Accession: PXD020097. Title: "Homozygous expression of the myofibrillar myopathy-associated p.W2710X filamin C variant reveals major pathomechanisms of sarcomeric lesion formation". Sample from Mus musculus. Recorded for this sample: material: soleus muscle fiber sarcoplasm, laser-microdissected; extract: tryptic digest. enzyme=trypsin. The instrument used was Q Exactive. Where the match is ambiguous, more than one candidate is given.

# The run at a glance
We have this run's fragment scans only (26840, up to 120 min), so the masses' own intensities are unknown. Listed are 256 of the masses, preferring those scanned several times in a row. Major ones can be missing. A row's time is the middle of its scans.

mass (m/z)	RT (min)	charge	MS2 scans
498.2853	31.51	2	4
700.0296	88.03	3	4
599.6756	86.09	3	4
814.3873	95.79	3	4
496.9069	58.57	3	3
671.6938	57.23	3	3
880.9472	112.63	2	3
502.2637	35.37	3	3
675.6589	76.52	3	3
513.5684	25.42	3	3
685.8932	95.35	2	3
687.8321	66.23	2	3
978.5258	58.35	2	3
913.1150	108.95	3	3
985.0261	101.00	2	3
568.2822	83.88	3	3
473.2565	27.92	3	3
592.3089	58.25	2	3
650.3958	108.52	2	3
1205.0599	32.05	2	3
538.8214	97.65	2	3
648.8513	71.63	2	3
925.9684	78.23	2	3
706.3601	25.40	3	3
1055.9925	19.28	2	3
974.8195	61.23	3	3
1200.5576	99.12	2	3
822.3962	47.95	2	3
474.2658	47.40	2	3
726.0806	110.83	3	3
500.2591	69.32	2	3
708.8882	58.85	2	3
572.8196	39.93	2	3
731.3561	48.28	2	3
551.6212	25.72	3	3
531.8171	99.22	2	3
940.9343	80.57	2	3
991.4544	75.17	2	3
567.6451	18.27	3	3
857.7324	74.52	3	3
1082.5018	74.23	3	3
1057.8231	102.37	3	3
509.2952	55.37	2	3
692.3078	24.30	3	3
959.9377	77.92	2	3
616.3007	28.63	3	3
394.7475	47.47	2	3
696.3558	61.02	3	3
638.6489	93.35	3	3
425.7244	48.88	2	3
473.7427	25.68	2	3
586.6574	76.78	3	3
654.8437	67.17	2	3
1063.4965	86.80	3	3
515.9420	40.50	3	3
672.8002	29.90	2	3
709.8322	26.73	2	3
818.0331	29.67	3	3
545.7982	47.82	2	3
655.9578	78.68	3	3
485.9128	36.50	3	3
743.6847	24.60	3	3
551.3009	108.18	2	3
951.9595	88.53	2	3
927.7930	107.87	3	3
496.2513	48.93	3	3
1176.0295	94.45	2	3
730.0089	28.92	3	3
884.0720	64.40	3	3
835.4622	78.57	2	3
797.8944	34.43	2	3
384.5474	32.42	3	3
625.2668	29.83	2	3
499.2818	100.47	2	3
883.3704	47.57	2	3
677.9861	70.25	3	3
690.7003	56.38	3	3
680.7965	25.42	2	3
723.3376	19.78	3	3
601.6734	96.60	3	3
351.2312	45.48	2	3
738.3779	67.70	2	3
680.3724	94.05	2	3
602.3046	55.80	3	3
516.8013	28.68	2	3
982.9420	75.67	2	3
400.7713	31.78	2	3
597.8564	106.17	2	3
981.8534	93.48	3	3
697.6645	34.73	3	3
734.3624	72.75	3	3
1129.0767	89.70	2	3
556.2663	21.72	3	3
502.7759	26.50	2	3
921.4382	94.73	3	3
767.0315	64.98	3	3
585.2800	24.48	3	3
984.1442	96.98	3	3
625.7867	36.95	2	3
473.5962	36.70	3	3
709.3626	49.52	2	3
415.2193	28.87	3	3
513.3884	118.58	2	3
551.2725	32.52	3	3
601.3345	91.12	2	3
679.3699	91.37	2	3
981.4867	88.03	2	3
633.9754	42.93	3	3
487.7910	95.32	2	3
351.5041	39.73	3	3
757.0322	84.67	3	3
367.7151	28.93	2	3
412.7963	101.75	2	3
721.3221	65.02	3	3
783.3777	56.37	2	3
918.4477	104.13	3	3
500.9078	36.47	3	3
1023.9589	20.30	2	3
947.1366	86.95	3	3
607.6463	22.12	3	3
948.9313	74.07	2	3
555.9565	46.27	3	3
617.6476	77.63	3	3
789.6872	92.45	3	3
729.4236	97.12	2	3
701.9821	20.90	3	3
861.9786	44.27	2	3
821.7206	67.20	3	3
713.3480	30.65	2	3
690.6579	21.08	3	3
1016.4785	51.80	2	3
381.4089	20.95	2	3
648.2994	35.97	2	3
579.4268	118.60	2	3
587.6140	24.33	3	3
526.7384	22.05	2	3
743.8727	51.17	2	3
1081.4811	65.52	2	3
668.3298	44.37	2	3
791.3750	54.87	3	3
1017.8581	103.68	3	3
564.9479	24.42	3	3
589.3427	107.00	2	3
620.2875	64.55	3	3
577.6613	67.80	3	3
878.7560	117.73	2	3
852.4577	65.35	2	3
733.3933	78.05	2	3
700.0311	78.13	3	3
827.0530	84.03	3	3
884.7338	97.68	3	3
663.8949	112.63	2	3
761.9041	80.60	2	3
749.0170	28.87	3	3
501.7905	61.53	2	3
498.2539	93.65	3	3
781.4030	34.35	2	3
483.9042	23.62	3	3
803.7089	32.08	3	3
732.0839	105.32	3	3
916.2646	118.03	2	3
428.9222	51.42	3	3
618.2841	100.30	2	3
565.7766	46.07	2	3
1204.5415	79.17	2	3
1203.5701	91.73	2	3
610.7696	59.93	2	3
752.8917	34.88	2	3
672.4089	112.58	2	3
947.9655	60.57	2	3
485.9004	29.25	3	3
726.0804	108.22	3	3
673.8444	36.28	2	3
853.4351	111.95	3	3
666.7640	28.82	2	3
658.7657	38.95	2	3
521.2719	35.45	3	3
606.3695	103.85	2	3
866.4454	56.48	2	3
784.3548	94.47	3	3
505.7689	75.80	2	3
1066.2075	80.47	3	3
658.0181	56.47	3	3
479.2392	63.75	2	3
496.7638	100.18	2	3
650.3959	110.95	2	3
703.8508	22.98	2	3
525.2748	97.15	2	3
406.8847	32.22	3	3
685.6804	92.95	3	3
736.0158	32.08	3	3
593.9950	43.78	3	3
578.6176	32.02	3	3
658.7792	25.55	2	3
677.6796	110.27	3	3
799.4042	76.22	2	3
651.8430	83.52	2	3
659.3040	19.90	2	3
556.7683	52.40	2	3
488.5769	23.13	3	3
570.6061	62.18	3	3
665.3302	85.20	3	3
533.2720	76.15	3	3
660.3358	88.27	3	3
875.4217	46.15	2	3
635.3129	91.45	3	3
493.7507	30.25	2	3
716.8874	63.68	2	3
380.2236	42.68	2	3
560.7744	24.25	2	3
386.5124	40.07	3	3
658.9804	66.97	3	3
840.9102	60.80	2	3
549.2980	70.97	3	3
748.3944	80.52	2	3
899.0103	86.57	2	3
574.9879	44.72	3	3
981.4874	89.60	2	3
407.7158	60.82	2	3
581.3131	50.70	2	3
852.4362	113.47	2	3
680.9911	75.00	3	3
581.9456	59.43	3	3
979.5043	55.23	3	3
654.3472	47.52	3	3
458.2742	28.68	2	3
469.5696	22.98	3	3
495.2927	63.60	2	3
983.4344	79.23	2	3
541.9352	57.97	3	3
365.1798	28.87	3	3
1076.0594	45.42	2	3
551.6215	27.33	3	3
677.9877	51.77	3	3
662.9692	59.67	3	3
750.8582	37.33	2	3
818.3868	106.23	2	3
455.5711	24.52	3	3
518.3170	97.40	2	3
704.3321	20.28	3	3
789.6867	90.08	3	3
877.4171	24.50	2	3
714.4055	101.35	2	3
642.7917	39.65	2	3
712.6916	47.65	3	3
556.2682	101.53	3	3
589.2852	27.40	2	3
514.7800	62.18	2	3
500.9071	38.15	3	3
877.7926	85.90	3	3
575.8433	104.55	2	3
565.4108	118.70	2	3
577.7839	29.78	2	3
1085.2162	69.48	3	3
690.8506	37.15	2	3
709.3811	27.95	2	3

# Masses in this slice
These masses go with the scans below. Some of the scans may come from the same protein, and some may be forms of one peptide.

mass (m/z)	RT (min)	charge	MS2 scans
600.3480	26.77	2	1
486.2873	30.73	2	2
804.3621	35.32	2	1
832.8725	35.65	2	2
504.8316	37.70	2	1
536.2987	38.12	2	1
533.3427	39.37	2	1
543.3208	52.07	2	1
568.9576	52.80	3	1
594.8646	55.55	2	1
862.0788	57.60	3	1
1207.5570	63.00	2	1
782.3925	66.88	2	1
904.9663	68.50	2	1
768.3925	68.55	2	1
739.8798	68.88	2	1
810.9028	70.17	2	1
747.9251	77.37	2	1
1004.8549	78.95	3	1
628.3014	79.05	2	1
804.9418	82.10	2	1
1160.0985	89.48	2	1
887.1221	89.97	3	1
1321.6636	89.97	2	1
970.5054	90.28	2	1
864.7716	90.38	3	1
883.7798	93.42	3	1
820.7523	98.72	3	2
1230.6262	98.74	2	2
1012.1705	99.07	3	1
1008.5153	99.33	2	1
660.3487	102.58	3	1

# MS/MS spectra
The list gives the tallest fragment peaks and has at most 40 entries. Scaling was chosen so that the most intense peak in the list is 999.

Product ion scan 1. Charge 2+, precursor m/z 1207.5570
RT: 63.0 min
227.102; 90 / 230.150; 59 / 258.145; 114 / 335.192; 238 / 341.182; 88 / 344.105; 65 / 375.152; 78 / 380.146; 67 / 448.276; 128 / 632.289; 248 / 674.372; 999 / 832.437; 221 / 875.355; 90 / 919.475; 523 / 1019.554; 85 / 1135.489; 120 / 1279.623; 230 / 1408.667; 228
Identified fragments: 335.192: y3+ +STK, 448.276: y4+ +L, 674.372: y6+ +PE, 832.437: y8+ +GT, 919.475: y9+ +S, 1279.623: y12+ +C[Carbamidomethyl]TV, 1408.667: y13+ +E, 258.145: b2+ +[Carbamidomethyl]-VT, 632.289: b6+, 1135.489: b10+, 341.182: b3-H2O+, 875.355: b8-H2O+, 230.150: a2+, 227.102: internal PE, 375.152: internal TTGD
Putative IDs:
1. [Carbamidomethyl]-VTTGDTC[Carbamidomethyl]TLEC[Carbamidomethyl]TVSGTPELSTK: 40%
Protein: Titin (Ttn, A2ASS6), if the peptide is right

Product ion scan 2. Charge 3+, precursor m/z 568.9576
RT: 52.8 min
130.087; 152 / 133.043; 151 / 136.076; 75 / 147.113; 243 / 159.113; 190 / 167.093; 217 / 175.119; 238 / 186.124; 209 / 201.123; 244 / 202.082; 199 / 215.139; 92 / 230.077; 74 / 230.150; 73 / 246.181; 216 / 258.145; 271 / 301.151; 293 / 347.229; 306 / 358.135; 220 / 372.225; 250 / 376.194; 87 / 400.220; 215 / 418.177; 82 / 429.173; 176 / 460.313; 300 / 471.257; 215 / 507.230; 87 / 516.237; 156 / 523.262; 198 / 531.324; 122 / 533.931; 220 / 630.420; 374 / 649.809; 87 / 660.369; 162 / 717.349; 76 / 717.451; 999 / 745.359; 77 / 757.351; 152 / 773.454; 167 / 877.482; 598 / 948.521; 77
Identified fragments: 147.113: y1+ +K, 246.181: y2+ +V, 347.229: y3+ +T, 460.313: y4+ +L, 630.420: y6+ +GI, 717.451: y7+ +S, 877.482: y8+ +C[Carbamidomethyl], 948.521: y9+ +A, 301.151: b3+ +VSN, 400.220: b4+ +V, 471.257: b5+ +A, 757.351: b8+ +GDN, 130.087: y1-NH3+, 159.113: a2+, 372.225: a4+, 201.123: internal TV, 202.082: internal SN, 215.139: internal LT, 230.077: internal DN, 258.145: internal SGI, 358.135: internal AGDN, 418.177: internal C[Carbamidomethyl]SGI, 133.043: immonium C(cam)
Putative IDs:
1. VSNVAGDNAC[Carbamidomethyl]SGILTVK: 99%
Protein: Titin (Ttn, A2ASS6)

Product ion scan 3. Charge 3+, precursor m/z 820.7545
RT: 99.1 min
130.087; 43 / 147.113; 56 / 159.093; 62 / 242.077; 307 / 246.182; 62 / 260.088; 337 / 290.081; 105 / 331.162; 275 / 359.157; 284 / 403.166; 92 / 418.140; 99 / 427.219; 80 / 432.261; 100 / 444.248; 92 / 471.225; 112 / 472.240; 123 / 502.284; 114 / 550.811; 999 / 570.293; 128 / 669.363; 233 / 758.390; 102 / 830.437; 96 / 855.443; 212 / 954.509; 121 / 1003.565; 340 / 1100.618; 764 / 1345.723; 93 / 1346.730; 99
Identified fragments: 147.113: y1+ +K, 246.182: y2+ +V, 432.261: y3+ +W, 1003.565: y8+, 502.284: y8++, 1100.618: y9+ +P, 550.811: y9++, 1345.723: y12+ +SGT, 260.088: b3+ +GSD, 359.157: b4+ +V, 472.240: b5+ +I, 130.087: y1-NH3+, 242.077: b3-H2O+, 331.162: a4+, 444.248: a5+, 290.081: internal C[Carbamidomethyl]E, 403.166: internal C[Carbamidomethyl]EI, 418.140: internal QC[Carbamidomethyl]E, 471.225: internal PPFE, 570.293: internal PPFEV, 669.363: internal PPFEVV, 758.390: internal PFEVVW, 159.093: immonium W, 1346.730: y12+ isotope
Putative IDs:
1. GSDVILQC[Carbamidomethyl]EISGTPPFEVVWVK: 90%
Protein: Titin (Ttn, A2ASS6)

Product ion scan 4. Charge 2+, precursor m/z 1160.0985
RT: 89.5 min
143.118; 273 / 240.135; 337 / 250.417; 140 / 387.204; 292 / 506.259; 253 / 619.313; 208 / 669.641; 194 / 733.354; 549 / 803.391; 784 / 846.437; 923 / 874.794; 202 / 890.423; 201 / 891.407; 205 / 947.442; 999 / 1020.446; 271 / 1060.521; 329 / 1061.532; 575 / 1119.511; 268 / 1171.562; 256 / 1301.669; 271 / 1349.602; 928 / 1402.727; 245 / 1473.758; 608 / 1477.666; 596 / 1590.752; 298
Identified fragments: 506.259: y5+, 803.391: y8+ +PEA, 890.423: y9+ +S, 947.442: y10+ +G, 1060.521: y11+ +L, 1301.669: y13+ +LQ, 1402.727: y14+ +T, 1473.758: y15+ +A, 619.313: b5+, 733.354: b6+ +N, 846.437: b7+ +I, 1171.562: y12-NH3+, 240.135: b2-H2O+, 387.204: b3-H2O+, 143.118: a1+
Putative IDs:
1. [Carbamidomethyl]-ISFVDNIATLQLGSPEASQSGK: 40%
Protein: Titin (Ttn, A2ASS6), if the peptide is right

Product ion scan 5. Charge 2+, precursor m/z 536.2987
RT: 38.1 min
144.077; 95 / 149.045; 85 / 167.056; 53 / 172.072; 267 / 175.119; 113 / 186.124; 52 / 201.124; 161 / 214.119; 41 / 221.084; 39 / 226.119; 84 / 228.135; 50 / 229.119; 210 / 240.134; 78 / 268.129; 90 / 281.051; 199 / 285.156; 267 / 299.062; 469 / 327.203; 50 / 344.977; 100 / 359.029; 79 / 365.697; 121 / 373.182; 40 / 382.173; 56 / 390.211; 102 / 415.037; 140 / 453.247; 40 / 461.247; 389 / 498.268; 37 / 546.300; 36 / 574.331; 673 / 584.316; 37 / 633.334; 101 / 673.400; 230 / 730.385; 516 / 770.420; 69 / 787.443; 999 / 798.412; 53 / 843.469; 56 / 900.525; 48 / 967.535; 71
Identified fragments: 175.119: y1+ +R, 390.211: y3+ +SQ, 461.247: y4+ +A, 574.331: y5+ +I, 673.400: y6+ +V, 787.443: y7+ +N, 900.525: y8+ +I, 172.072: b2+ +NG, 285.156: b3+ +I, 498.268: b5+ +NV, 373.182: y3-NH3+, 770.420: y7-NH3+, 268.129: b3-NH3+, 382.173: b4-NH3+, 144.077: a2+, 186.124: internal NV-CO, 214.119: internal NV, 228.135: internal IN, 327.203: internal INV
Putative IDs:
1. NGINVIASQR: 99%
Protein: Titin (Ttn, A2ASS6)

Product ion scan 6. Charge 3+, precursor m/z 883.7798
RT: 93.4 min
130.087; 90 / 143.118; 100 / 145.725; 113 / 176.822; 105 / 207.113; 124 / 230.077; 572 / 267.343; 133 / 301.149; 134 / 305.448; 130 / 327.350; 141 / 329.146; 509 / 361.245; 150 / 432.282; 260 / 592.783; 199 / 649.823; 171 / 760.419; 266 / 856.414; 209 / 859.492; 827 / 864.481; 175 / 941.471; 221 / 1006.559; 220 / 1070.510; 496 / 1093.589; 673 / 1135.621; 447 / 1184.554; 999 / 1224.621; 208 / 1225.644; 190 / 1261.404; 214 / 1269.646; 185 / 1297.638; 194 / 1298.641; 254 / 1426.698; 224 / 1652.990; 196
Identified fragments: 361.245: y3+ +TLK, 432.282: y4+ +A, 760.419: y7+ +DNV, 859.492: y8+ +V, 1006.559: y9+ +F, 1093.589: y10+ +S, 1224.621: y11+ +M, 230.077: b2+ +[Carbamidomethyl]-DG, 329.146: b3+ +V, 941.471: b8+, 1070.510: b9+ +E, 1184.554: b10+ +N, 592.783: b10++, 1297.638: b11+ +L, 130.087: y1-NH3+, 301.149: a3+, 1269.646: a11+, 1298.641: b11+ isotope
Putative IDs:
1. [Carbamidomethyl]-DGVLLRDDENLQMSFVDNVATLK: 65%
2. D[Carbamidomethyl]GVLLRDDENLQMSFVDNVATLK: 5%
The peaks do not settle the modification site.
Protein: Titin (Ttn, A2ASS6), if the peptide is right

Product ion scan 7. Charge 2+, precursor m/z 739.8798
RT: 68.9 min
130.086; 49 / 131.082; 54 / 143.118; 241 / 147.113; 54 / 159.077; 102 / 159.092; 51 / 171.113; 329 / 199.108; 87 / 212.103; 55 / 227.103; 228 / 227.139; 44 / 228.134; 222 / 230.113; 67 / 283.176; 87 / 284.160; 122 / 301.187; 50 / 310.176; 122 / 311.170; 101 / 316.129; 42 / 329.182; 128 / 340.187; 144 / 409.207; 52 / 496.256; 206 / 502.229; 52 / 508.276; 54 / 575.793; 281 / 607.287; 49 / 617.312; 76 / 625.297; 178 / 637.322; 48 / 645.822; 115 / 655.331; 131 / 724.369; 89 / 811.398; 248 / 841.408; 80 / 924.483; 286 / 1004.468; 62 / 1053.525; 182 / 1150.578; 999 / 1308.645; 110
Identified fragments: 147.113: y1+ +K, 310.176: y2+ +Y, 496.256: y3+ +W, 625.297: y4+ +E, 724.369: y5+ +V, 811.398: y6+ +S, 924.483: y7+ +L, 1053.525: y8+ +E, 1150.578: y9+ +P, 575.793: y9++, 1308.645: y11+ +GT, 171.113: b2+ +VA, 228.134: b3+ +G, 329.182: b4+ +T, 130.086: y1-NH3+, 607.287: y4-H2O+, 617.312: y10-H2O++, 645.822: y11-H2O++, 311.170: b4-H2O+, 143.118: a2+, 301.187: a4+, 131.082: internal GT-CO, 159.077: internal GT, 199.108: internal TP, 212.103: internal AGT-H2O, 227.103: internal PE, 230.113: internal AGT, 316.129: internal EW, 340.187: internal PEL, 502.229: internal SVEW, 655.331: internal PELSVE, 159.092: immonium W
Putative IDs:
1. VAGTPELSVEWYK: 99%
Protein: Titin (Ttn, A2ASS6)

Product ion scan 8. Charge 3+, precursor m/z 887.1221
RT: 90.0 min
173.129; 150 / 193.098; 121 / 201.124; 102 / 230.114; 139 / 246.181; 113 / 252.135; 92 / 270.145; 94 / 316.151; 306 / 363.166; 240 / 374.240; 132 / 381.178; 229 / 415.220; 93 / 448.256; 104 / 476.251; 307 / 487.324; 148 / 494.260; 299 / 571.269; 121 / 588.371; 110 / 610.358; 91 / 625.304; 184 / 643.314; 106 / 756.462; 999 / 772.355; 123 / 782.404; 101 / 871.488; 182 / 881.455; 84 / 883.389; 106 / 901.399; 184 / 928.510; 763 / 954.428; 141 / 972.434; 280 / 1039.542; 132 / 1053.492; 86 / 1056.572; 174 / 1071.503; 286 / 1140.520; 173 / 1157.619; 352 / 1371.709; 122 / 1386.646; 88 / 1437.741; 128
Identified fragments: 246.181: y2+ +VK, 374.240: y3+ +Q, 487.324: y4+ +L, 588.371: y5+ +T, 756.462: y7+ +PA, 871.488: y8+ +D, 928.510: y9+ +G, 1056.572: y10+ +Q, 1157.619: y11+ +T, 1371.709: y13+ +DV, 1039.542: y10-NH3+, 381.178: b4-H2O+, 494.260: b5-H2O+, 270.145: a3+, 173.129: internal SI-CO, 201.124: internal SI, 230.114: internal TQ, 316.151: internal SID, 415.220: internal VSID, 610.358: internal PATLQV
Putative IDs:
1. EPATIM[Oxidation]EEAVSIDVTQGDPATLQVK via the M+1 peak: 90%
Protein: Titin (Ttn, A2ASS6)

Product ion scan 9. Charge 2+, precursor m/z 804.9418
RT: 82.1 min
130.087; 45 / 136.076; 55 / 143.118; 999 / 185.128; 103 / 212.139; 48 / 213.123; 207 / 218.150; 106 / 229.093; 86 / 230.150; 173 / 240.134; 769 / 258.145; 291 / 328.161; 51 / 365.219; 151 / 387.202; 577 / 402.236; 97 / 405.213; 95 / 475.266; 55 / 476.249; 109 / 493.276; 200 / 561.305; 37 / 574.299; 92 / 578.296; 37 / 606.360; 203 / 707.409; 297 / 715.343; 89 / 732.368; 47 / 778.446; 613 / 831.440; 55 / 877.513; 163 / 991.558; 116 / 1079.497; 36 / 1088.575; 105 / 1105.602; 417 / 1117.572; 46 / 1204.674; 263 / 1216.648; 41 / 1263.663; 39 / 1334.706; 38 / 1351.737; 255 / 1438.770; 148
Identified fragments: 218.150: y2+ +AK, 365.219: y3+ +F, 493.276: y4+ +Q, 606.360: y5+ +L, 707.409: y6+ +T, 778.446: y7+ +A, 877.513: y8+ +V, 991.558: y9+ +N, 1105.602: y10+ +N, 1204.674: y11+ +V, 1351.737: y12+ +F, 1438.770: y13+ +S, 258.145: b2+ +[Carbamidomethyl]-IS, 405.213: b3+ +F, 732.368: b6+ +VNN, 831.440: b7+ +V, 130.087: y1-NH3+, 475.266: y4-H2O+, 476.249: y4-NH3+, 1088.575: y10-NH3+, 1334.706: y12-NH3+, 240.134: b2-H2O+, 387.202: b3-H2O+, 715.343: b6-NH3+, 143.118: a1+, 230.150: a2+, 229.093: internal NN, 328.161: internal VNN
Putative IDs:
1. [Carbamidomethyl]-ISFVNNVATLQFAK: 75%
Protein: Titin (Ttn, A2ASS6), if the peptide is right

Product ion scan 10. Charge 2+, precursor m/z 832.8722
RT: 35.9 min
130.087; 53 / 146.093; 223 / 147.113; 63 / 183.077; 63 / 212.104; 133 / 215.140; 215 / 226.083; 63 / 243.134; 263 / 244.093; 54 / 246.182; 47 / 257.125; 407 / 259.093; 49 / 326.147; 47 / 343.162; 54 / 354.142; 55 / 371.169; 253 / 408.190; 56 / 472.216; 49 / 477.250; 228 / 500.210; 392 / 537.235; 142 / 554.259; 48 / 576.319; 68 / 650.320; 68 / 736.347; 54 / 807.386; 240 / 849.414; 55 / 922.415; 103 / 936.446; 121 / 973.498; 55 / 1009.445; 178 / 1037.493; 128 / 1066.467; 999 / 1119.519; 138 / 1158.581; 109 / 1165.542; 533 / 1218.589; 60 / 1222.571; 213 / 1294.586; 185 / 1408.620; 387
Identified fragments: 147.113: y1+ +K, 246.182: y2+ +V, 477.250: y4+ +C[Carbamidomethyl]A, 576.319: y5+ +V, 736.347: y6+ +C[Carbamidomethyl], 807.386: y7+ +A, 922.415: y8+ +D, 1009.445: y9+ +S, 1066.467: y10+ +G, 1165.542: y11+ +V, 1294.586: y12+ +E, 1408.620: y13+ +N, 257.125: b2+ +[Carbamidomethyl]-AQ, 371.169: b3+ +N, 500.210: b4+ +E, 130.087: y1-NH3+, 354.142: b3-NH3+, 472.216: a4+, 226.083: internal NE-H2O, 244.093: internal NE, 343.162: internal NEV
Putative IDs:
1. [Carbamidomethyl]-AQNEVGSDAC[Carbamidomethyl]VC[Carbamidomethyl]AVK: 65%
Protein: Titin (Ttn, A2ASS6), if the peptide is right

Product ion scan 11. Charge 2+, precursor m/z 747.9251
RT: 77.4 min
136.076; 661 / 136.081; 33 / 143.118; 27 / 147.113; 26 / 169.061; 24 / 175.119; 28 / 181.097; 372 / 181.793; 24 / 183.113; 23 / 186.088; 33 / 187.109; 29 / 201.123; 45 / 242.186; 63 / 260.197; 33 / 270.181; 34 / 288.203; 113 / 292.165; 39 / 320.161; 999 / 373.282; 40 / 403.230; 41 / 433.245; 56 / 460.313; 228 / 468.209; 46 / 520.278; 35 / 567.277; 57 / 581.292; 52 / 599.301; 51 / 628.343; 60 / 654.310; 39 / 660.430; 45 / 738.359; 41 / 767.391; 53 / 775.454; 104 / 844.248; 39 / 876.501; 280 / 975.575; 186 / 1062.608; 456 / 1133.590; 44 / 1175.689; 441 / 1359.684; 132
Identified fragments: 147.113: y1+ +K, 260.197: y2+ +L, 373.282: y3+ +I, 460.313: y4+ +S, 660.430: y6+ +TV, 775.454: y7+ +D, 876.501: y8+ +T, 975.575: y9+ +V, 1062.608: y10+ +S, 1175.689: y11+ +I, 320.161: b2+ +YK[Formyl], 433.245: b3+ +I, 520.278: b4+ +S, 242.186: y2-H2O+, 292.165: a2+, 183.113: internal IS-H2O, 187.109: internal SV, 201.123: internal IS, 270.181: internal K[Formyl]I, 136.076: immonium Y
Putative IDs:
1. YK[Formyl]ISVTDTVSILK: 90%
Protein: Titin (Ttn, A2ASS6)

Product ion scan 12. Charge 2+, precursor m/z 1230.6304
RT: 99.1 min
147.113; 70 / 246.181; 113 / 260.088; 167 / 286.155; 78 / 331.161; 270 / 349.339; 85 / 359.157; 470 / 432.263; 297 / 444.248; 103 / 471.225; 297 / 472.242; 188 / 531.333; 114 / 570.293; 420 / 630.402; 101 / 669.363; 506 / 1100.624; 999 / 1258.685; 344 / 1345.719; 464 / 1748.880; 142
Same neutral mass as scan 3, in a different charge state and at about the same time. Recurring here: that scan's b3+, b4+, b5+, y1+, y2+, y3+, y9+ and y12+.
Identified fragments: 147.113: y1+ +K, 246.181: y2+ +V, 432.263: y3+ +W, 531.333: y4+ +V, 630.402: y5+ +V, 1100.624: y9+, 1258.685: y11+ +GT, 1345.719: y12+ +S, 260.088: b3+ +GSD, 359.157: b4+ +V, 472.242: b5+ +I, 331.161: a4+, 444.248: a5+, 286.155: internal VW, 471.225: internal PPFE, 570.293: internal PPFEV, 669.363: internal PPFEVV
Putative IDs:
1. GSDVILQC[Carbamidomethyl]EISGTPPFEVVWVK: 99%
Protein: Titin (Ttn, A2ASS6)

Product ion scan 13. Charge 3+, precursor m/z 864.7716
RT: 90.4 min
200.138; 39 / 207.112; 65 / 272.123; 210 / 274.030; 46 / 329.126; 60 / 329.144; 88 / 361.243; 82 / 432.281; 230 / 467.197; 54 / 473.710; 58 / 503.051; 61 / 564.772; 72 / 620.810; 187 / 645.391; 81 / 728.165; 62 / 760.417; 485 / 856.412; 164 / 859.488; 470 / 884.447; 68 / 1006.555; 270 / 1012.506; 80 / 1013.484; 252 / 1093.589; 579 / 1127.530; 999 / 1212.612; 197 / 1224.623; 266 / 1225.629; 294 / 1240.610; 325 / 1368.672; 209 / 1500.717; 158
Identified fragments: 361.243: y3+ +TLK, 432.281: y4+ +A, 645.391: y6+ +NV, 760.417: y7+ +D, 859.488: y8+ +V, 1006.555: y9+ +F, 1093.589: y10+ +S, 1224.623: y11+ +M, 272.123: b3+ +DGV, 884.447: b8+, 1013.484: b9+ +E, 1127.530: b10+ +N, 1240.610: b11+ +L, 620.810: b11++, 1368.672: b12+ +Q, 1212.612: a11+, 329.144: internal VDN, 1225.629: y11+ isotope
Putative IDs:
1. DGVLLRDDENLQMSFVDNVATLK: 99%
Protein: Titin (Ttn, A2ASS6)

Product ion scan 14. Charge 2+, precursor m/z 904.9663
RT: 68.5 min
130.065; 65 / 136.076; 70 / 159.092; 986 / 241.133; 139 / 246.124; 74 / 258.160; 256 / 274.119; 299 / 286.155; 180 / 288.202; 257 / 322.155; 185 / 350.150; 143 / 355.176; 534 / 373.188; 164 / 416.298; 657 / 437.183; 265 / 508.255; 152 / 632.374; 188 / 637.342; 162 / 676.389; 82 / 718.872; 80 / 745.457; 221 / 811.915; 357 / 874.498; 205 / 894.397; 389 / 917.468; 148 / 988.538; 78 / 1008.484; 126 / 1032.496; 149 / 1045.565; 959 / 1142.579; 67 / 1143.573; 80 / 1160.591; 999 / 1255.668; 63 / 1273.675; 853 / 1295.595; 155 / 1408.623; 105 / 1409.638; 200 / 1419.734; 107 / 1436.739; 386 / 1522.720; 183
Identified fragments: 416.298: y3+ +LRK, 632.374: y5+ +TD, 745.457: y6+ +I, 874.498: y7+ +E, 988.538: y8+ +N, 1045.565: y9+ +G, 1160.591: y10+ +D, 1273.675: y11+ +L, 637.342: y11++, 1436.739: y12+ +Y, 718.872: y12++, 811.915: y13++ +W, 373.188: b3+ +VSW, 1142.579: y10-H2O+, 1143.573: y10-NH3+, 1255.668: y11-H2O+, 355.176: b3-H2O+, 246.124: internal SW-CO, 274.119: internal SW, 322.155: internal WY-CO, 350.150: internal WY, 437.183: internal SWY, 136.076: immonium Y, 159.092: immonium W
Putative IDs:
1. VSWYLDGNEITDLRK: 99%
Protein: Titin (Ttn, A2ASS6)

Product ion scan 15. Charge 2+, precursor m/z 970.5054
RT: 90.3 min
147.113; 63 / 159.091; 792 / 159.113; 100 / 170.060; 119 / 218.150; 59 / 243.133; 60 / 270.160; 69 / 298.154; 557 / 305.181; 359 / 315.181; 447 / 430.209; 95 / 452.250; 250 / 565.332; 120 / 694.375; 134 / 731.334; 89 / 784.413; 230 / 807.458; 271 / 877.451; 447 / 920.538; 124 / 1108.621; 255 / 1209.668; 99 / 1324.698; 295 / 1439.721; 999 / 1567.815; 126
Identified fragments: 147.113: y1+ +K, 218.150: y2+ +A, 305.181: y3+ +S, 452.250: y4+ +F, 565.332: y5+ +L, 694.375: y6+ +E, 807.458: y7+ +L, 920.538: y8+ +I, 1108.621: y10+ +ST, 1209.668: y11+ +T, 1324.698: y12+ +D, 1439.721: y13+ +D, 1567.815: y14+ +K, 784.413: y14++, 877.451: y15++ +W, 731.334: b6+, 159.113: a2+, 243.133: internal LE, 315.181: internal WK, 430.209: internal WKD, 159.091: immonium W
Putative IDs:
1. SVWKDDTSTILELFSAK: 99%
Protein: Titin (Ttn, A2ASS6)

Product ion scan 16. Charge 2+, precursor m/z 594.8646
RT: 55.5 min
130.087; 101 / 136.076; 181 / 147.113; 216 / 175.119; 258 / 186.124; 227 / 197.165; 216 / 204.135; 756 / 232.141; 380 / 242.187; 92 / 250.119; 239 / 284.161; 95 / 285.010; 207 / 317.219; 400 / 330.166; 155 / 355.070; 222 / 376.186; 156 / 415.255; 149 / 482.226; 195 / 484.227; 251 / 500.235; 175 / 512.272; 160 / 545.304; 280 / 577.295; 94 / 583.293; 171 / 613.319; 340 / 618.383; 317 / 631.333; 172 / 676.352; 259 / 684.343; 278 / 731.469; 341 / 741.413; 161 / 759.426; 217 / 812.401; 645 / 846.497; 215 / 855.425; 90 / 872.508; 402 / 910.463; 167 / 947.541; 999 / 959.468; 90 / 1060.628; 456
Identified fragments: 147.113: y1+ +K, 204.135: y2+ +G, 317.219: y3+ +I, 618.383: y6+ +STI, 731.469: y7+ +I, 846.497: y8+ +D, 947.541: y9+ +T, 1060.628: y10+ +L, 242.187: b2+ +KL, 759.426: b7+, 872.508: b8+ +I, 130.087: y1-NH3+, 186.124: y2-H2O+, 741.413: b7-H2O+, 330.166: internal LTD, 415.255: internal ISTI
Putative IDs:
1. KLTDISTIIGK: 99%
Protein: Titin (Ttn, A2ASS6)

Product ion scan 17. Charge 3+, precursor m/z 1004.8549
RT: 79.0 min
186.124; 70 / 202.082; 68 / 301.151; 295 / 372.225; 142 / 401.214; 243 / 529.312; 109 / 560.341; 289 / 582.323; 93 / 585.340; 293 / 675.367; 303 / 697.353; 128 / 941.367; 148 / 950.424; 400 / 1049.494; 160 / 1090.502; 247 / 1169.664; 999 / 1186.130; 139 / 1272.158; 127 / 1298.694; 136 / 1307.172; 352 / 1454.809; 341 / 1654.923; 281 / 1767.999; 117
Identified fragments: 401.214: y3+ +PER, 529.312: y4+ +K, 1169.664: y10+, 585.340: y10++, 1298.694: y11+ +E, 1454.809: y12+ +K[Formyl], 1654.923: y14+ +TV, 1767.999: y15+ +L, 1307.172: y24++, 301.151: b3+ +VSN, 202.082: internal SN
Putative IDs:
1. VSNVAGDNAC[Carbamidomethyl]SGILTVK[Formyl]EPPSFLVKPER: 40%
Protein: Titin (Ttn, A2ASS6), if the peptide is right

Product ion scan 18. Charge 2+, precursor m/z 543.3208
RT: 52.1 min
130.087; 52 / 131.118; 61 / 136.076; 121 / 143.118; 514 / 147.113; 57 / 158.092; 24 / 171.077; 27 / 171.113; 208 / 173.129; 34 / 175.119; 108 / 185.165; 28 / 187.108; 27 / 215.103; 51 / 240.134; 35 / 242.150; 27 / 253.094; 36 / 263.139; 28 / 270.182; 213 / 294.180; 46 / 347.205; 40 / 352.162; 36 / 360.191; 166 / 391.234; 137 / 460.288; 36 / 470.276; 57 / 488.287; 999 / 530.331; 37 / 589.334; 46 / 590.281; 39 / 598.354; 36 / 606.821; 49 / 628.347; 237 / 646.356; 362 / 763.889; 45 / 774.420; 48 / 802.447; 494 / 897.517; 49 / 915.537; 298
Identified fragments: 147.113: y1+ +K, 294.180: y2+ +F, 391.234: y3+ +P, 488.287: y4+ +P, 589.334: y5+ +T, 646.356: y6+ +G, 802.447: y7+ +K[Formyl], 915.537: y8+ +L, 171.113: b2+ +AV, 598.354: b6+, 130.087: y1-NH3+, 470.276: y4-H2O+, 628.347: y6-H2O+, 897.517: y8-H2O+, 143.118: a2+, 270.182: internal LK[Formyl]
Putative IDs:
1. AVLK[Formyl]GTPPFK: 90%
Protein: Titin (Ttn, A2ASS6)

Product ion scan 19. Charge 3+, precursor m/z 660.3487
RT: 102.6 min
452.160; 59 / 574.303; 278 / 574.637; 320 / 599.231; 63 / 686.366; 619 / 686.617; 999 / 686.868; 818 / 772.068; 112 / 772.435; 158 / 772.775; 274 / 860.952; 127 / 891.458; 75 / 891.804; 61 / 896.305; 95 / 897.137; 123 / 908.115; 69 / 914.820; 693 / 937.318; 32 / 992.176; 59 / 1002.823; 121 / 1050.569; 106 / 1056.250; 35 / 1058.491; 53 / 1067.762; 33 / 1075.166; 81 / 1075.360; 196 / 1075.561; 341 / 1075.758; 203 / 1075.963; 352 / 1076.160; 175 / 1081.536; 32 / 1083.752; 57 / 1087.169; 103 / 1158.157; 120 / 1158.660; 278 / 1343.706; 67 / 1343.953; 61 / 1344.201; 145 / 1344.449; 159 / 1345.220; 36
Identified fragments: no assignments
Putative IDs: unassigned

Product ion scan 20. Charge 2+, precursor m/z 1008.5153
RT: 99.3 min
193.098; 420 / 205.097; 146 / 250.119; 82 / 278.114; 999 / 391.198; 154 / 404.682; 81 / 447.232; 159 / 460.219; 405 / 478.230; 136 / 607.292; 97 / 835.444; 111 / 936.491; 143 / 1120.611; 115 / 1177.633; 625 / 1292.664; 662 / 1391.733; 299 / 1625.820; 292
Identified fragments: 447.232: y4+, 835.444: y7+ +FQI, 936.491: y8+ +T, 1120.611: y10+ +LA, 1177.633: y11+ +G, 1292.664: y12+ +D, 1391.733: y13+ +V, 1625.820: y15+ +SF, 278.114: b2+ +[Carbamidomethyl]-YG, 391.198: b3+ +I, 478.230: b4+ +S, 460.219: b4-H2O+, 607.292: b5-H2O+, 193.098: a1+, 250.119: a2+
Putative IDs:
1. [Carbamidomethyl]-YGISFVDGLATFQISNAR: 75%
Protein: Titin (Ttn, A2ASS6), if the peptide is right

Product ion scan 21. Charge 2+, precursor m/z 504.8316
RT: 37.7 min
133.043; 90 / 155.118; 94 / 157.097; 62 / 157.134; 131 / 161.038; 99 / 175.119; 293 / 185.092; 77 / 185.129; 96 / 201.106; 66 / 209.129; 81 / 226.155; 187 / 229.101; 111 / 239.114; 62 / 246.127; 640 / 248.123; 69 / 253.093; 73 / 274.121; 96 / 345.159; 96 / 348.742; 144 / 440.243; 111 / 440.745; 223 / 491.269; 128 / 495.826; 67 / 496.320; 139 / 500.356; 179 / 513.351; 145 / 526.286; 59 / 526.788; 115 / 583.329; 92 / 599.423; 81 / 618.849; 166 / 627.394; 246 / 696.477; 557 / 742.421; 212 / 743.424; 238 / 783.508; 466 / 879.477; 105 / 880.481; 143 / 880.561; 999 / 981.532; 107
Identified fragments: 175.119: y1+ +R, 500.356: y4+ +LVL, 599.423: y5+ +V, 696.477: y6+ +P, 348.742: y6++, 783.508: y7+ +S, 880.561: y8+ +P, 226.155: b2+ +KP, 209.129: b2-NH3+, 495.826: precursor-H2O++, 496.320: precursor-NH3++, 157.097: internal PS-CO, 185.092: internal PS
Putative IDs:
1. KPSPVLVLR: 99%
Protein: Titin (Ttn, A2ASS6)
Probable second peptide in the scan: C[Carbamidomethyl]LALATHDNPLKR [z=3] - 274.121: b2+, 345.159: b3+, 513.351: y4+, 627.394: y5+, 742.421: y6+, 879.477: y7+

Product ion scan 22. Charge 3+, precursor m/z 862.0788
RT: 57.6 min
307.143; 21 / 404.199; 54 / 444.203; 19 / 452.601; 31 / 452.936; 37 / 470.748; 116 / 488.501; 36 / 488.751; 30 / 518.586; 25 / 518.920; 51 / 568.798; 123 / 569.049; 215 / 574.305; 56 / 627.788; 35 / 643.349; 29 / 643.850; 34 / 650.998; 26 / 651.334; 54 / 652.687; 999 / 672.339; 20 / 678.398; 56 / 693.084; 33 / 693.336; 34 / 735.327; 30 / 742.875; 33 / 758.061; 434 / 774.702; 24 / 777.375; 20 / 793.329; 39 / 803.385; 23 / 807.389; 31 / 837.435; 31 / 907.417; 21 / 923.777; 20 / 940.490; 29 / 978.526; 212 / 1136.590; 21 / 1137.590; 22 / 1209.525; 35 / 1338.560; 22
Identified fragments: 307.143: y2+ +C[Carbamidomethyl]K, 444.203: y3+ +H, 793.329: y6+ +GEY, 1209.525: y10+, 1338.560: y11+ +E, 807.389: b7+, 404.199: b7++, 574.305: b10++ +ILN
Putative IDs:
1. NFHASIHILNVESTDIGEYHC[Carbamidomethyl]K: 90%
Protein: Titin (Ttn, A2ASS6)

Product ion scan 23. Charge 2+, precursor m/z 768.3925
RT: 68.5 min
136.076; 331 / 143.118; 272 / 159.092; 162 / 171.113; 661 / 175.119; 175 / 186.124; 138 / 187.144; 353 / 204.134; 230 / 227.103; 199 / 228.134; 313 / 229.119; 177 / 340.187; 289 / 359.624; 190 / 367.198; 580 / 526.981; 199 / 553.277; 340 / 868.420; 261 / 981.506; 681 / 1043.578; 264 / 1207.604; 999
Identified fragments: no assignments
Putative IDs: unassigned

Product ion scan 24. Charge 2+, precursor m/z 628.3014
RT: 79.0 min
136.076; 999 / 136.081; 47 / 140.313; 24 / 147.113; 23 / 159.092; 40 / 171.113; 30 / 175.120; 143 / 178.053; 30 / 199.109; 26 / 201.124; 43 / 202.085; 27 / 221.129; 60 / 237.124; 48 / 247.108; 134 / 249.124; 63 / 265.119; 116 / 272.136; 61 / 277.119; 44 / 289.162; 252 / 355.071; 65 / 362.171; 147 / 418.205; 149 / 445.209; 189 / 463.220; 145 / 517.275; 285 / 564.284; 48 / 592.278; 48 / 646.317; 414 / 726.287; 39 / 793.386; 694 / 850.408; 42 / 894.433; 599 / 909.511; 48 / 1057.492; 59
Identified fragments: 175.120: y1+ +R, 289.162: y2+ +N, 418.205: y3+ +E, 517.275: y4+ +V, 646.317: y5+ +E, 793.386: y6+ +F, 894.433: y7+ +T, 1057.492: y8+ +Y, 199.109: b2+ +[Formyl]-GL, 362.171: b3+ +Y, 463.220: b4+ +T, 272.136: y2-NH3+, 445.209: b4-H2O+, 592.278: b5-H2O+, 171.113: a2+, 221.129: internal TF-CO, 237.124: internal YT-CO, 247.108: internal YT-H2O, 249.124: internal TF, 265.119: internal YT, 277.119: internal FE, 136.076: immonium Y
Putative IDs:
1. [Formyl]-GLYTFEVENR: 90%
Protein: Titin (Ttn, A2ASS6)

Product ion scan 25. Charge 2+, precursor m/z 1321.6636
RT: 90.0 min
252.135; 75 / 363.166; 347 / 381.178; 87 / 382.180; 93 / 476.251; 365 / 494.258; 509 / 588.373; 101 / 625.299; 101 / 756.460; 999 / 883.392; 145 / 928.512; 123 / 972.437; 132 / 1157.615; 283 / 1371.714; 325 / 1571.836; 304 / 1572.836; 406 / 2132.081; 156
Identified fragments: 588.373: y5+, 756.460: y7+ +PA, 928.512: y9+ +GD, 1157.615: y11+ +TQ, 1371.714: y13+ +DV, 1571.836: y15+ +SI, 972.437: b9+, 381.178: b4-H2O+, 494.258: b5-H2O+, 625.299: b6-H2O+, 883.392: b8-H2O+, 1572.836: y15+ isotope
Putative IDs:
1. EPATIMEEAVSIDVTQGDPATLQVK: 90%
Protein: Titin (Ttn, A2ASS6)

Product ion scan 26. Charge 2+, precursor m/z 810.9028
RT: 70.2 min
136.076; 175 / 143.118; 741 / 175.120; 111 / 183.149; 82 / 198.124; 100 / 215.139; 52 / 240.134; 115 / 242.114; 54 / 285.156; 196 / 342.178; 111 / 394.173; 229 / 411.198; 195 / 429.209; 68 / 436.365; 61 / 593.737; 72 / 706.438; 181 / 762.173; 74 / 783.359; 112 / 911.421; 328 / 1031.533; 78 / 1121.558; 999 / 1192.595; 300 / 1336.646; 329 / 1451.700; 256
Identified fragments: 175.120: y1+ +R, 783.359: y5+, 911.421: y6+ +Q, 1121.558: y8+ +PI, 1192.595: y9+ +A, 1336.646: y11+ +GS, 285.156: b2+ +[Carbamidomethyl]-LN, 342.178: b3+ +G, 429.209: b4+ +S, 411.198: b4-H2O+, 143.118: a1+, 136.076: immonium Y
Putative IDs:
1. [Carbamidomethyl]-LNGSAPIQVC[Carbamidomethyl]WYR: 70%
Protein: Titin (Ttn, A2ASS6), if the peptide is right

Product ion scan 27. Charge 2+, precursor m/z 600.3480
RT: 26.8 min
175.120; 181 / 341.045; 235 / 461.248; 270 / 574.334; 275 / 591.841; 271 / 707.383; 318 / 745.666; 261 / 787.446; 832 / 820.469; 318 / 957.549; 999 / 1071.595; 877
Compared with scan 5, this peptide measures about 128.10 Da heavier. Shared peaks include scan 5's y1+, y4+, y5+ and y7+.
Identified fragments: 175.120: y1+ +R, 461.248: y4+ +ASQ, 574.334: y5+ +I, 787.446: y7+ +NV, 957.549: y9+ +GI, 1071.595: y10+ +N, 591.841: precursor-NH3++
Putative IDs:
1. KNGINVIASQR: 99%
Protein: Titin (Ttn, A2ASS6)

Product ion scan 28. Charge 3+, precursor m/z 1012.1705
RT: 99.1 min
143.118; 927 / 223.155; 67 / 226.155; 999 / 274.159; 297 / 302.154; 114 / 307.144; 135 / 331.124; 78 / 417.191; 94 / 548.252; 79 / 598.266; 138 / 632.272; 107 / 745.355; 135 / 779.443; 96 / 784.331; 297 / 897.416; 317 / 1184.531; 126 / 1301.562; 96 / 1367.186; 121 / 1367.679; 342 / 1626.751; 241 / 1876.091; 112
Identified fragments: 307.144: y2+ +C[Carbamidomethyl]K, 598.266: y4+ +YQ, 784.331: y6+ +GE, 897.416: y7+ +I, 1184.531: y10+ +TAD, 1367.186: y24++, 302.154: b2+ +[Carbamidomethyl]-IM, 632.272: b5+ +SEN, 745.355: b6+ +L, 417.191: y3-H2O+, 143.118: a1+, 274.159: a2+, 331.124: internal SEN, 1367.679: y24++ isotope
Putative IDs:
1. [Carbamidomethyl]-IMSENLLTSIHILNVDTADIGEYQC[Carbamidomethyl]K: 35%
Protein: Titin (Ttn, A2ASS6), if the peptide is right

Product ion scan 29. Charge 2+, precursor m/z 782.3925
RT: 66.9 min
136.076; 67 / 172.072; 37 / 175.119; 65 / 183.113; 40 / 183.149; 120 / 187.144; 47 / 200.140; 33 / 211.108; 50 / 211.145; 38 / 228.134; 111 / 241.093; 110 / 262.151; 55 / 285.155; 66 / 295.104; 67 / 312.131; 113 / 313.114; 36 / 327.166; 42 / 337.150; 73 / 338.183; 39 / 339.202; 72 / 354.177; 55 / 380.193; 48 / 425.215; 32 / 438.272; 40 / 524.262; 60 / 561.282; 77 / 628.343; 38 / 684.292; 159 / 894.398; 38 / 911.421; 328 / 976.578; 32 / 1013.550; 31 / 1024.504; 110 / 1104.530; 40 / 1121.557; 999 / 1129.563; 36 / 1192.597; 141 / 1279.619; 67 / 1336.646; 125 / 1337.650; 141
Identified fragments: 175.119: y1+ +R, 338.183: y2+ +Y, 524.262: y3+ +W, 684.292: y4+ +C[Carbamidomethyl], 911.421: y6+ +QV, 1024.504: y7+ +I, 1121.557: y8+ +P, 561.282: y8++, 1192.597: y9+ +A, 1279.619: y10+ +S, 1336.646: y11+ +G, 228.134: b2+ +LN, 285.155: b3+ +G, 894.398: y6-NH3+, 1104.530: y8-NH3+, 211.108: b2-NH3+, 354.177: b4-H2O+, 425.215: b5-H2O+, 200.140: a2+, 172.072: internal NG, 183.149: internal PI-CO, 211.145: internal PI, 339.202: internal PIQ, 438.272: internal PIQV, 136.076: immonium Y, 1337.650: y11+ isotope
Putative IDs:
1. LNGSAPIQVC[Carbamidomethyl]WYR: 99%
Protein: Titin (Ttn, A2ASS6)

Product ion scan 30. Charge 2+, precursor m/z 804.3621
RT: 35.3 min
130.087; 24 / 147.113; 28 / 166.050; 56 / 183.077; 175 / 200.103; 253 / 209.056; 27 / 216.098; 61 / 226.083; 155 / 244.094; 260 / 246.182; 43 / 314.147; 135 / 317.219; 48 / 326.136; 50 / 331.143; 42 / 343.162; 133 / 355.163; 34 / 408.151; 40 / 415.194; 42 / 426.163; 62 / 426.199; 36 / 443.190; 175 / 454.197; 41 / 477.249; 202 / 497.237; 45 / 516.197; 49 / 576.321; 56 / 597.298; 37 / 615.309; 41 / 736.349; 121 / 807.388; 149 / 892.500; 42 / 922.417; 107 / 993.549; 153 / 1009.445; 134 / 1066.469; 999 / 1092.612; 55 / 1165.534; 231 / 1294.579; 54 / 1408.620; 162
Identified fragments: 147.113: y1+ +K, 246.182: y2+ +V, 317.219: y3+ +A, 477.249: y4+ +C[Carbamidomethyl], 576.321: y5+ +V, 736.349: y6+ +C[Carbamidomethyl], 807.388: y7+ +A, 922.417: y8+ +D, 1009.445: y9+ +S, 1066.469: y10+ +G, 1165.534: y11+ +V, 1294.579: y12+ +E, 1408.620: y13+ +N, 200.103: b2+ +AQ, 314.147: b3+ +N, 443.190: b4+ +E, 130.087: y1-NH3+, 183.077: b2-NH3+, 426.163: b4-NH3+, 415.194: a4+, 216.098: internal NE-CO, 226.083: internal NE-H2O, 244.094: internal NE, 331.143: internal AC[Carbamidomethyl]V, 343.162: internal NEV
Putative IDs:
1. AQNEVGSDAC[Carbamidomethyl]VC[Carbamidomethyl]AVK: 99%
Protein: Titin (Ttn, A2ASS6)
Probable second peptide in the scan: GDDEVVTSSHLAIHK [z=2] - 516.197: b5+, 892.500: y8+, 993.549: y9+, 1092.612: y10+

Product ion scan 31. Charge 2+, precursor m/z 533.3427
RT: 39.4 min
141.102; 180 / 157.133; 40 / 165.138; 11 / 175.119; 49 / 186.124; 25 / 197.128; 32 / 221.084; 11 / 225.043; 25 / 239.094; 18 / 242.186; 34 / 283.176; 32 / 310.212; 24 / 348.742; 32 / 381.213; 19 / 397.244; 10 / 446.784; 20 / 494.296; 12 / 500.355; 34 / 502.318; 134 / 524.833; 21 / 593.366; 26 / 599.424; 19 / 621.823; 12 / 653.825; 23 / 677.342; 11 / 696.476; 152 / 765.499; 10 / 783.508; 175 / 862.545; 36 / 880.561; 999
Compared with scan 21, the neutral mass is about 57.02 Da heavier. The peaks in common include that scan's y1+, y4+, y5+, y6+, y6++, y7+ and y8+. Shifted by that mass: that scan's b2+ to 283.176.
Identified fragments: 175.119: y1+ +R, 500.355: y4+ +LVL, 599.424: y5+ +V, 696.476: y6+ +P, 348.742: y6++, 783.508: y7+ +S, 880.561: y8+ +P, 186.124: b1+ +[Carbamidomethyl]-K, 283.176: b2+ +P, 765.499: y7-H2O+, 862.545: y8-H2O+, 524.833: precursor-NH3++, 197.128: internal PV, 310.212: internal PVL, 381.213: internal PSPV, 397.244: internal SPVL, 494.296: internal PSPVL, 593.366: internal PSPVLV
Putative IDs:
1. [Carbamidomethyl]-KPSPVLVLR: 75%
2. K[Carbamidomethyl]PSPVLVLR: 15%
The peaks do not settle the modification site.
Protein: Titin (Ttn, A2ASS6)

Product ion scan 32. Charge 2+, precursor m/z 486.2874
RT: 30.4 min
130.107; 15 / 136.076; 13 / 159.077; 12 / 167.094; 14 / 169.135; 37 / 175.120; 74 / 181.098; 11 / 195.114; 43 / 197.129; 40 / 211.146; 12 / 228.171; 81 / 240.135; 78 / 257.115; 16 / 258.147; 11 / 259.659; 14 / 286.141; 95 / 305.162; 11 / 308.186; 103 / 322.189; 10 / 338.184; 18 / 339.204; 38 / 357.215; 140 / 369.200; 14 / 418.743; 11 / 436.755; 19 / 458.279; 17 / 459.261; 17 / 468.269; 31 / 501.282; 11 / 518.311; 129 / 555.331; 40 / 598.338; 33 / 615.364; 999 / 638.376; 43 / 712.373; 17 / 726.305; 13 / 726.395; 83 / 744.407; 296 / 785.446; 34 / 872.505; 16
Identified fragments: 175.120: y1+ +R, 322.189: y2+ +F, 518.311: y4+ +PV, 259.659: y4++, 615.364: y5+ +P, 308.186: y5++, 744.407: y6+ +E, 872.505: y7+ +K, 436.755: y7++, 228.171: b2+ +VK, 357.215: b3+ +E, 305.162: y2-NH3+, 501.282: y4-NH3+, 598.338: y5-NH3+, 726.395: y6-H2O+, 211.146: b2-NH3+, 339.204: b3-H2O+, 169.135: internal PV-CO, 195.114: internal PP, 197.129: internal PV, 240.135: internal KE-H2O, 258.147: internal KE
Putative IDs:
1. VKEPPVFR: 99%
Protein: Titin (Ttn, A2ASS6)

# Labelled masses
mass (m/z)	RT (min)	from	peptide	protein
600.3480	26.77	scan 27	KNGINVIASQR	Ttn
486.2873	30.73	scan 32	VKEPPVFR	Ttn
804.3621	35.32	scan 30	AQNEVGSDAC[Carbamidomethyl]VC[Carbamidomethyl]AVK	Ttn
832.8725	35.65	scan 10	[Carbamidomethyl]-AQNEVGSDAC[Carbamidomethyl]VC[Carbamidomethyl]AVK (uncertain)	Ttn, if the peptide is right
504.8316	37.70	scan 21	KPSPVLVLR	Ttn
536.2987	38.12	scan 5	NGINVIASQR	Ttn
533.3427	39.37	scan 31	[Carbamidomethyl]-KPSPVLVLR (site uncertain)	Ttn
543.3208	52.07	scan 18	AVLK[Formyl]GTPPFK	Ttn
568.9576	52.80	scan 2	VSNVAGDNAC[Carbamidomethyl]SGILTVK	Ttn
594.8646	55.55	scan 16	KLTDISTIIGK	Ttn
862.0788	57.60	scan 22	NFHASIHILNVESTDIGEYHC[Carbamidomethyl]K	Ttn
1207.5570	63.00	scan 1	[Carbamidomethyl]-VTTGDTC[Carbamidomethyl]TLEC[Carbamidomethyl]TVSGTPELSTK (only a guess)	Ttn, if the peptide is right
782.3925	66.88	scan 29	LNGSAPIQVC[Carbamidomethyl]WYR	Ttn
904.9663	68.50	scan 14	VSWYLDGNEITDLRK	Ttn
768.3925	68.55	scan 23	unknown	-
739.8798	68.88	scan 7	VAGTPELSVEWYK	Ttn
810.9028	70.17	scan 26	[Carbamidomethyl]-LNGSAPIQVC[Carbamidomethyl]WYR (uncertain)	Ttn, if the peptide is right
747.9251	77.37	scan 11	YK[Formyl]ISVTDTVSILK	Ttn
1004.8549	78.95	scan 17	VSNVAGDNAC[Carbamidomethyl]SGILTVK[Formyl]EPPSFLVKPER (only a guess)	Ttn, if the peptide is right
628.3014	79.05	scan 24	[Formyl]-GLYTFEVENR	Ttn
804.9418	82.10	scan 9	[Carbamidomethyl]-ISFVNNVATLQFAK (uncertain)	Ttn, if the peptide is right
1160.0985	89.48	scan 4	[Carbamidomethyl]-ISFVDNIATLQLGSPEASQSGK (only a guess)	Ttn, if the peptide is right
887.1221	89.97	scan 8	EPATIM[Oxidation]EEAVSIDVTQGDPATLQVK via the M+1 peak	Ttn
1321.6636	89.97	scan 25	EPATIMEEAVSIDVTQGDPATLQVK	Ttn
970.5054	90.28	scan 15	SVWKDDTSTILELFSAK	Ttn
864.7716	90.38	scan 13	DGVLLRDDENLQMSFVDNVATLK	Ttn
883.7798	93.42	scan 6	[Carbamidomethyl]-DGVLLRDDENLQMSFVDNVATLK (uncertain)	Ttn, if the peptide is right
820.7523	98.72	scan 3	GSDVILQC[Carbamidomethyl]EISGTPPFEVVWVK	Ttn
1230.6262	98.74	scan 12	GSDVILQC[Carbamidomethyl]EISGTPPFEVVWVK	Ttn
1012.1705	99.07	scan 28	[Carbamidomethyl]-IMSENLLTSIHILNVDTADIGEYQC[Carbamidomethyl]K (only a guess)	Ttn, if the peptide is right
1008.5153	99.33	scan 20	[Carbamidomethyl]-YGISFVDGLATFQISNAR (uncertain)	Ttn, if the peptide is right
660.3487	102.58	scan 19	unknown	-

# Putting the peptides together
- Scans 2, 3, 5, 7, 8, 11, 12, 13, 14, 15, 16, 18, 21, 22, 24, 25, 27, 29, 30, 31 and 32: 18 peptides of Titin (Ttn, A2ASS6). These scans cover residues 5465-5489, 5513-5525, 5703-5719, 5754-5762, 5781-5795, 6199-6215, 6239-6248, 6457-6493, 6615-6627, 7086-7121, 7360-7381, 7601-7610, 8283-8290, 8385-8395 and 8791-8801 of its 35213 residues. Scans 1, 4, 6, 9, 10, 17, 20, 26 and 28 may belong here too.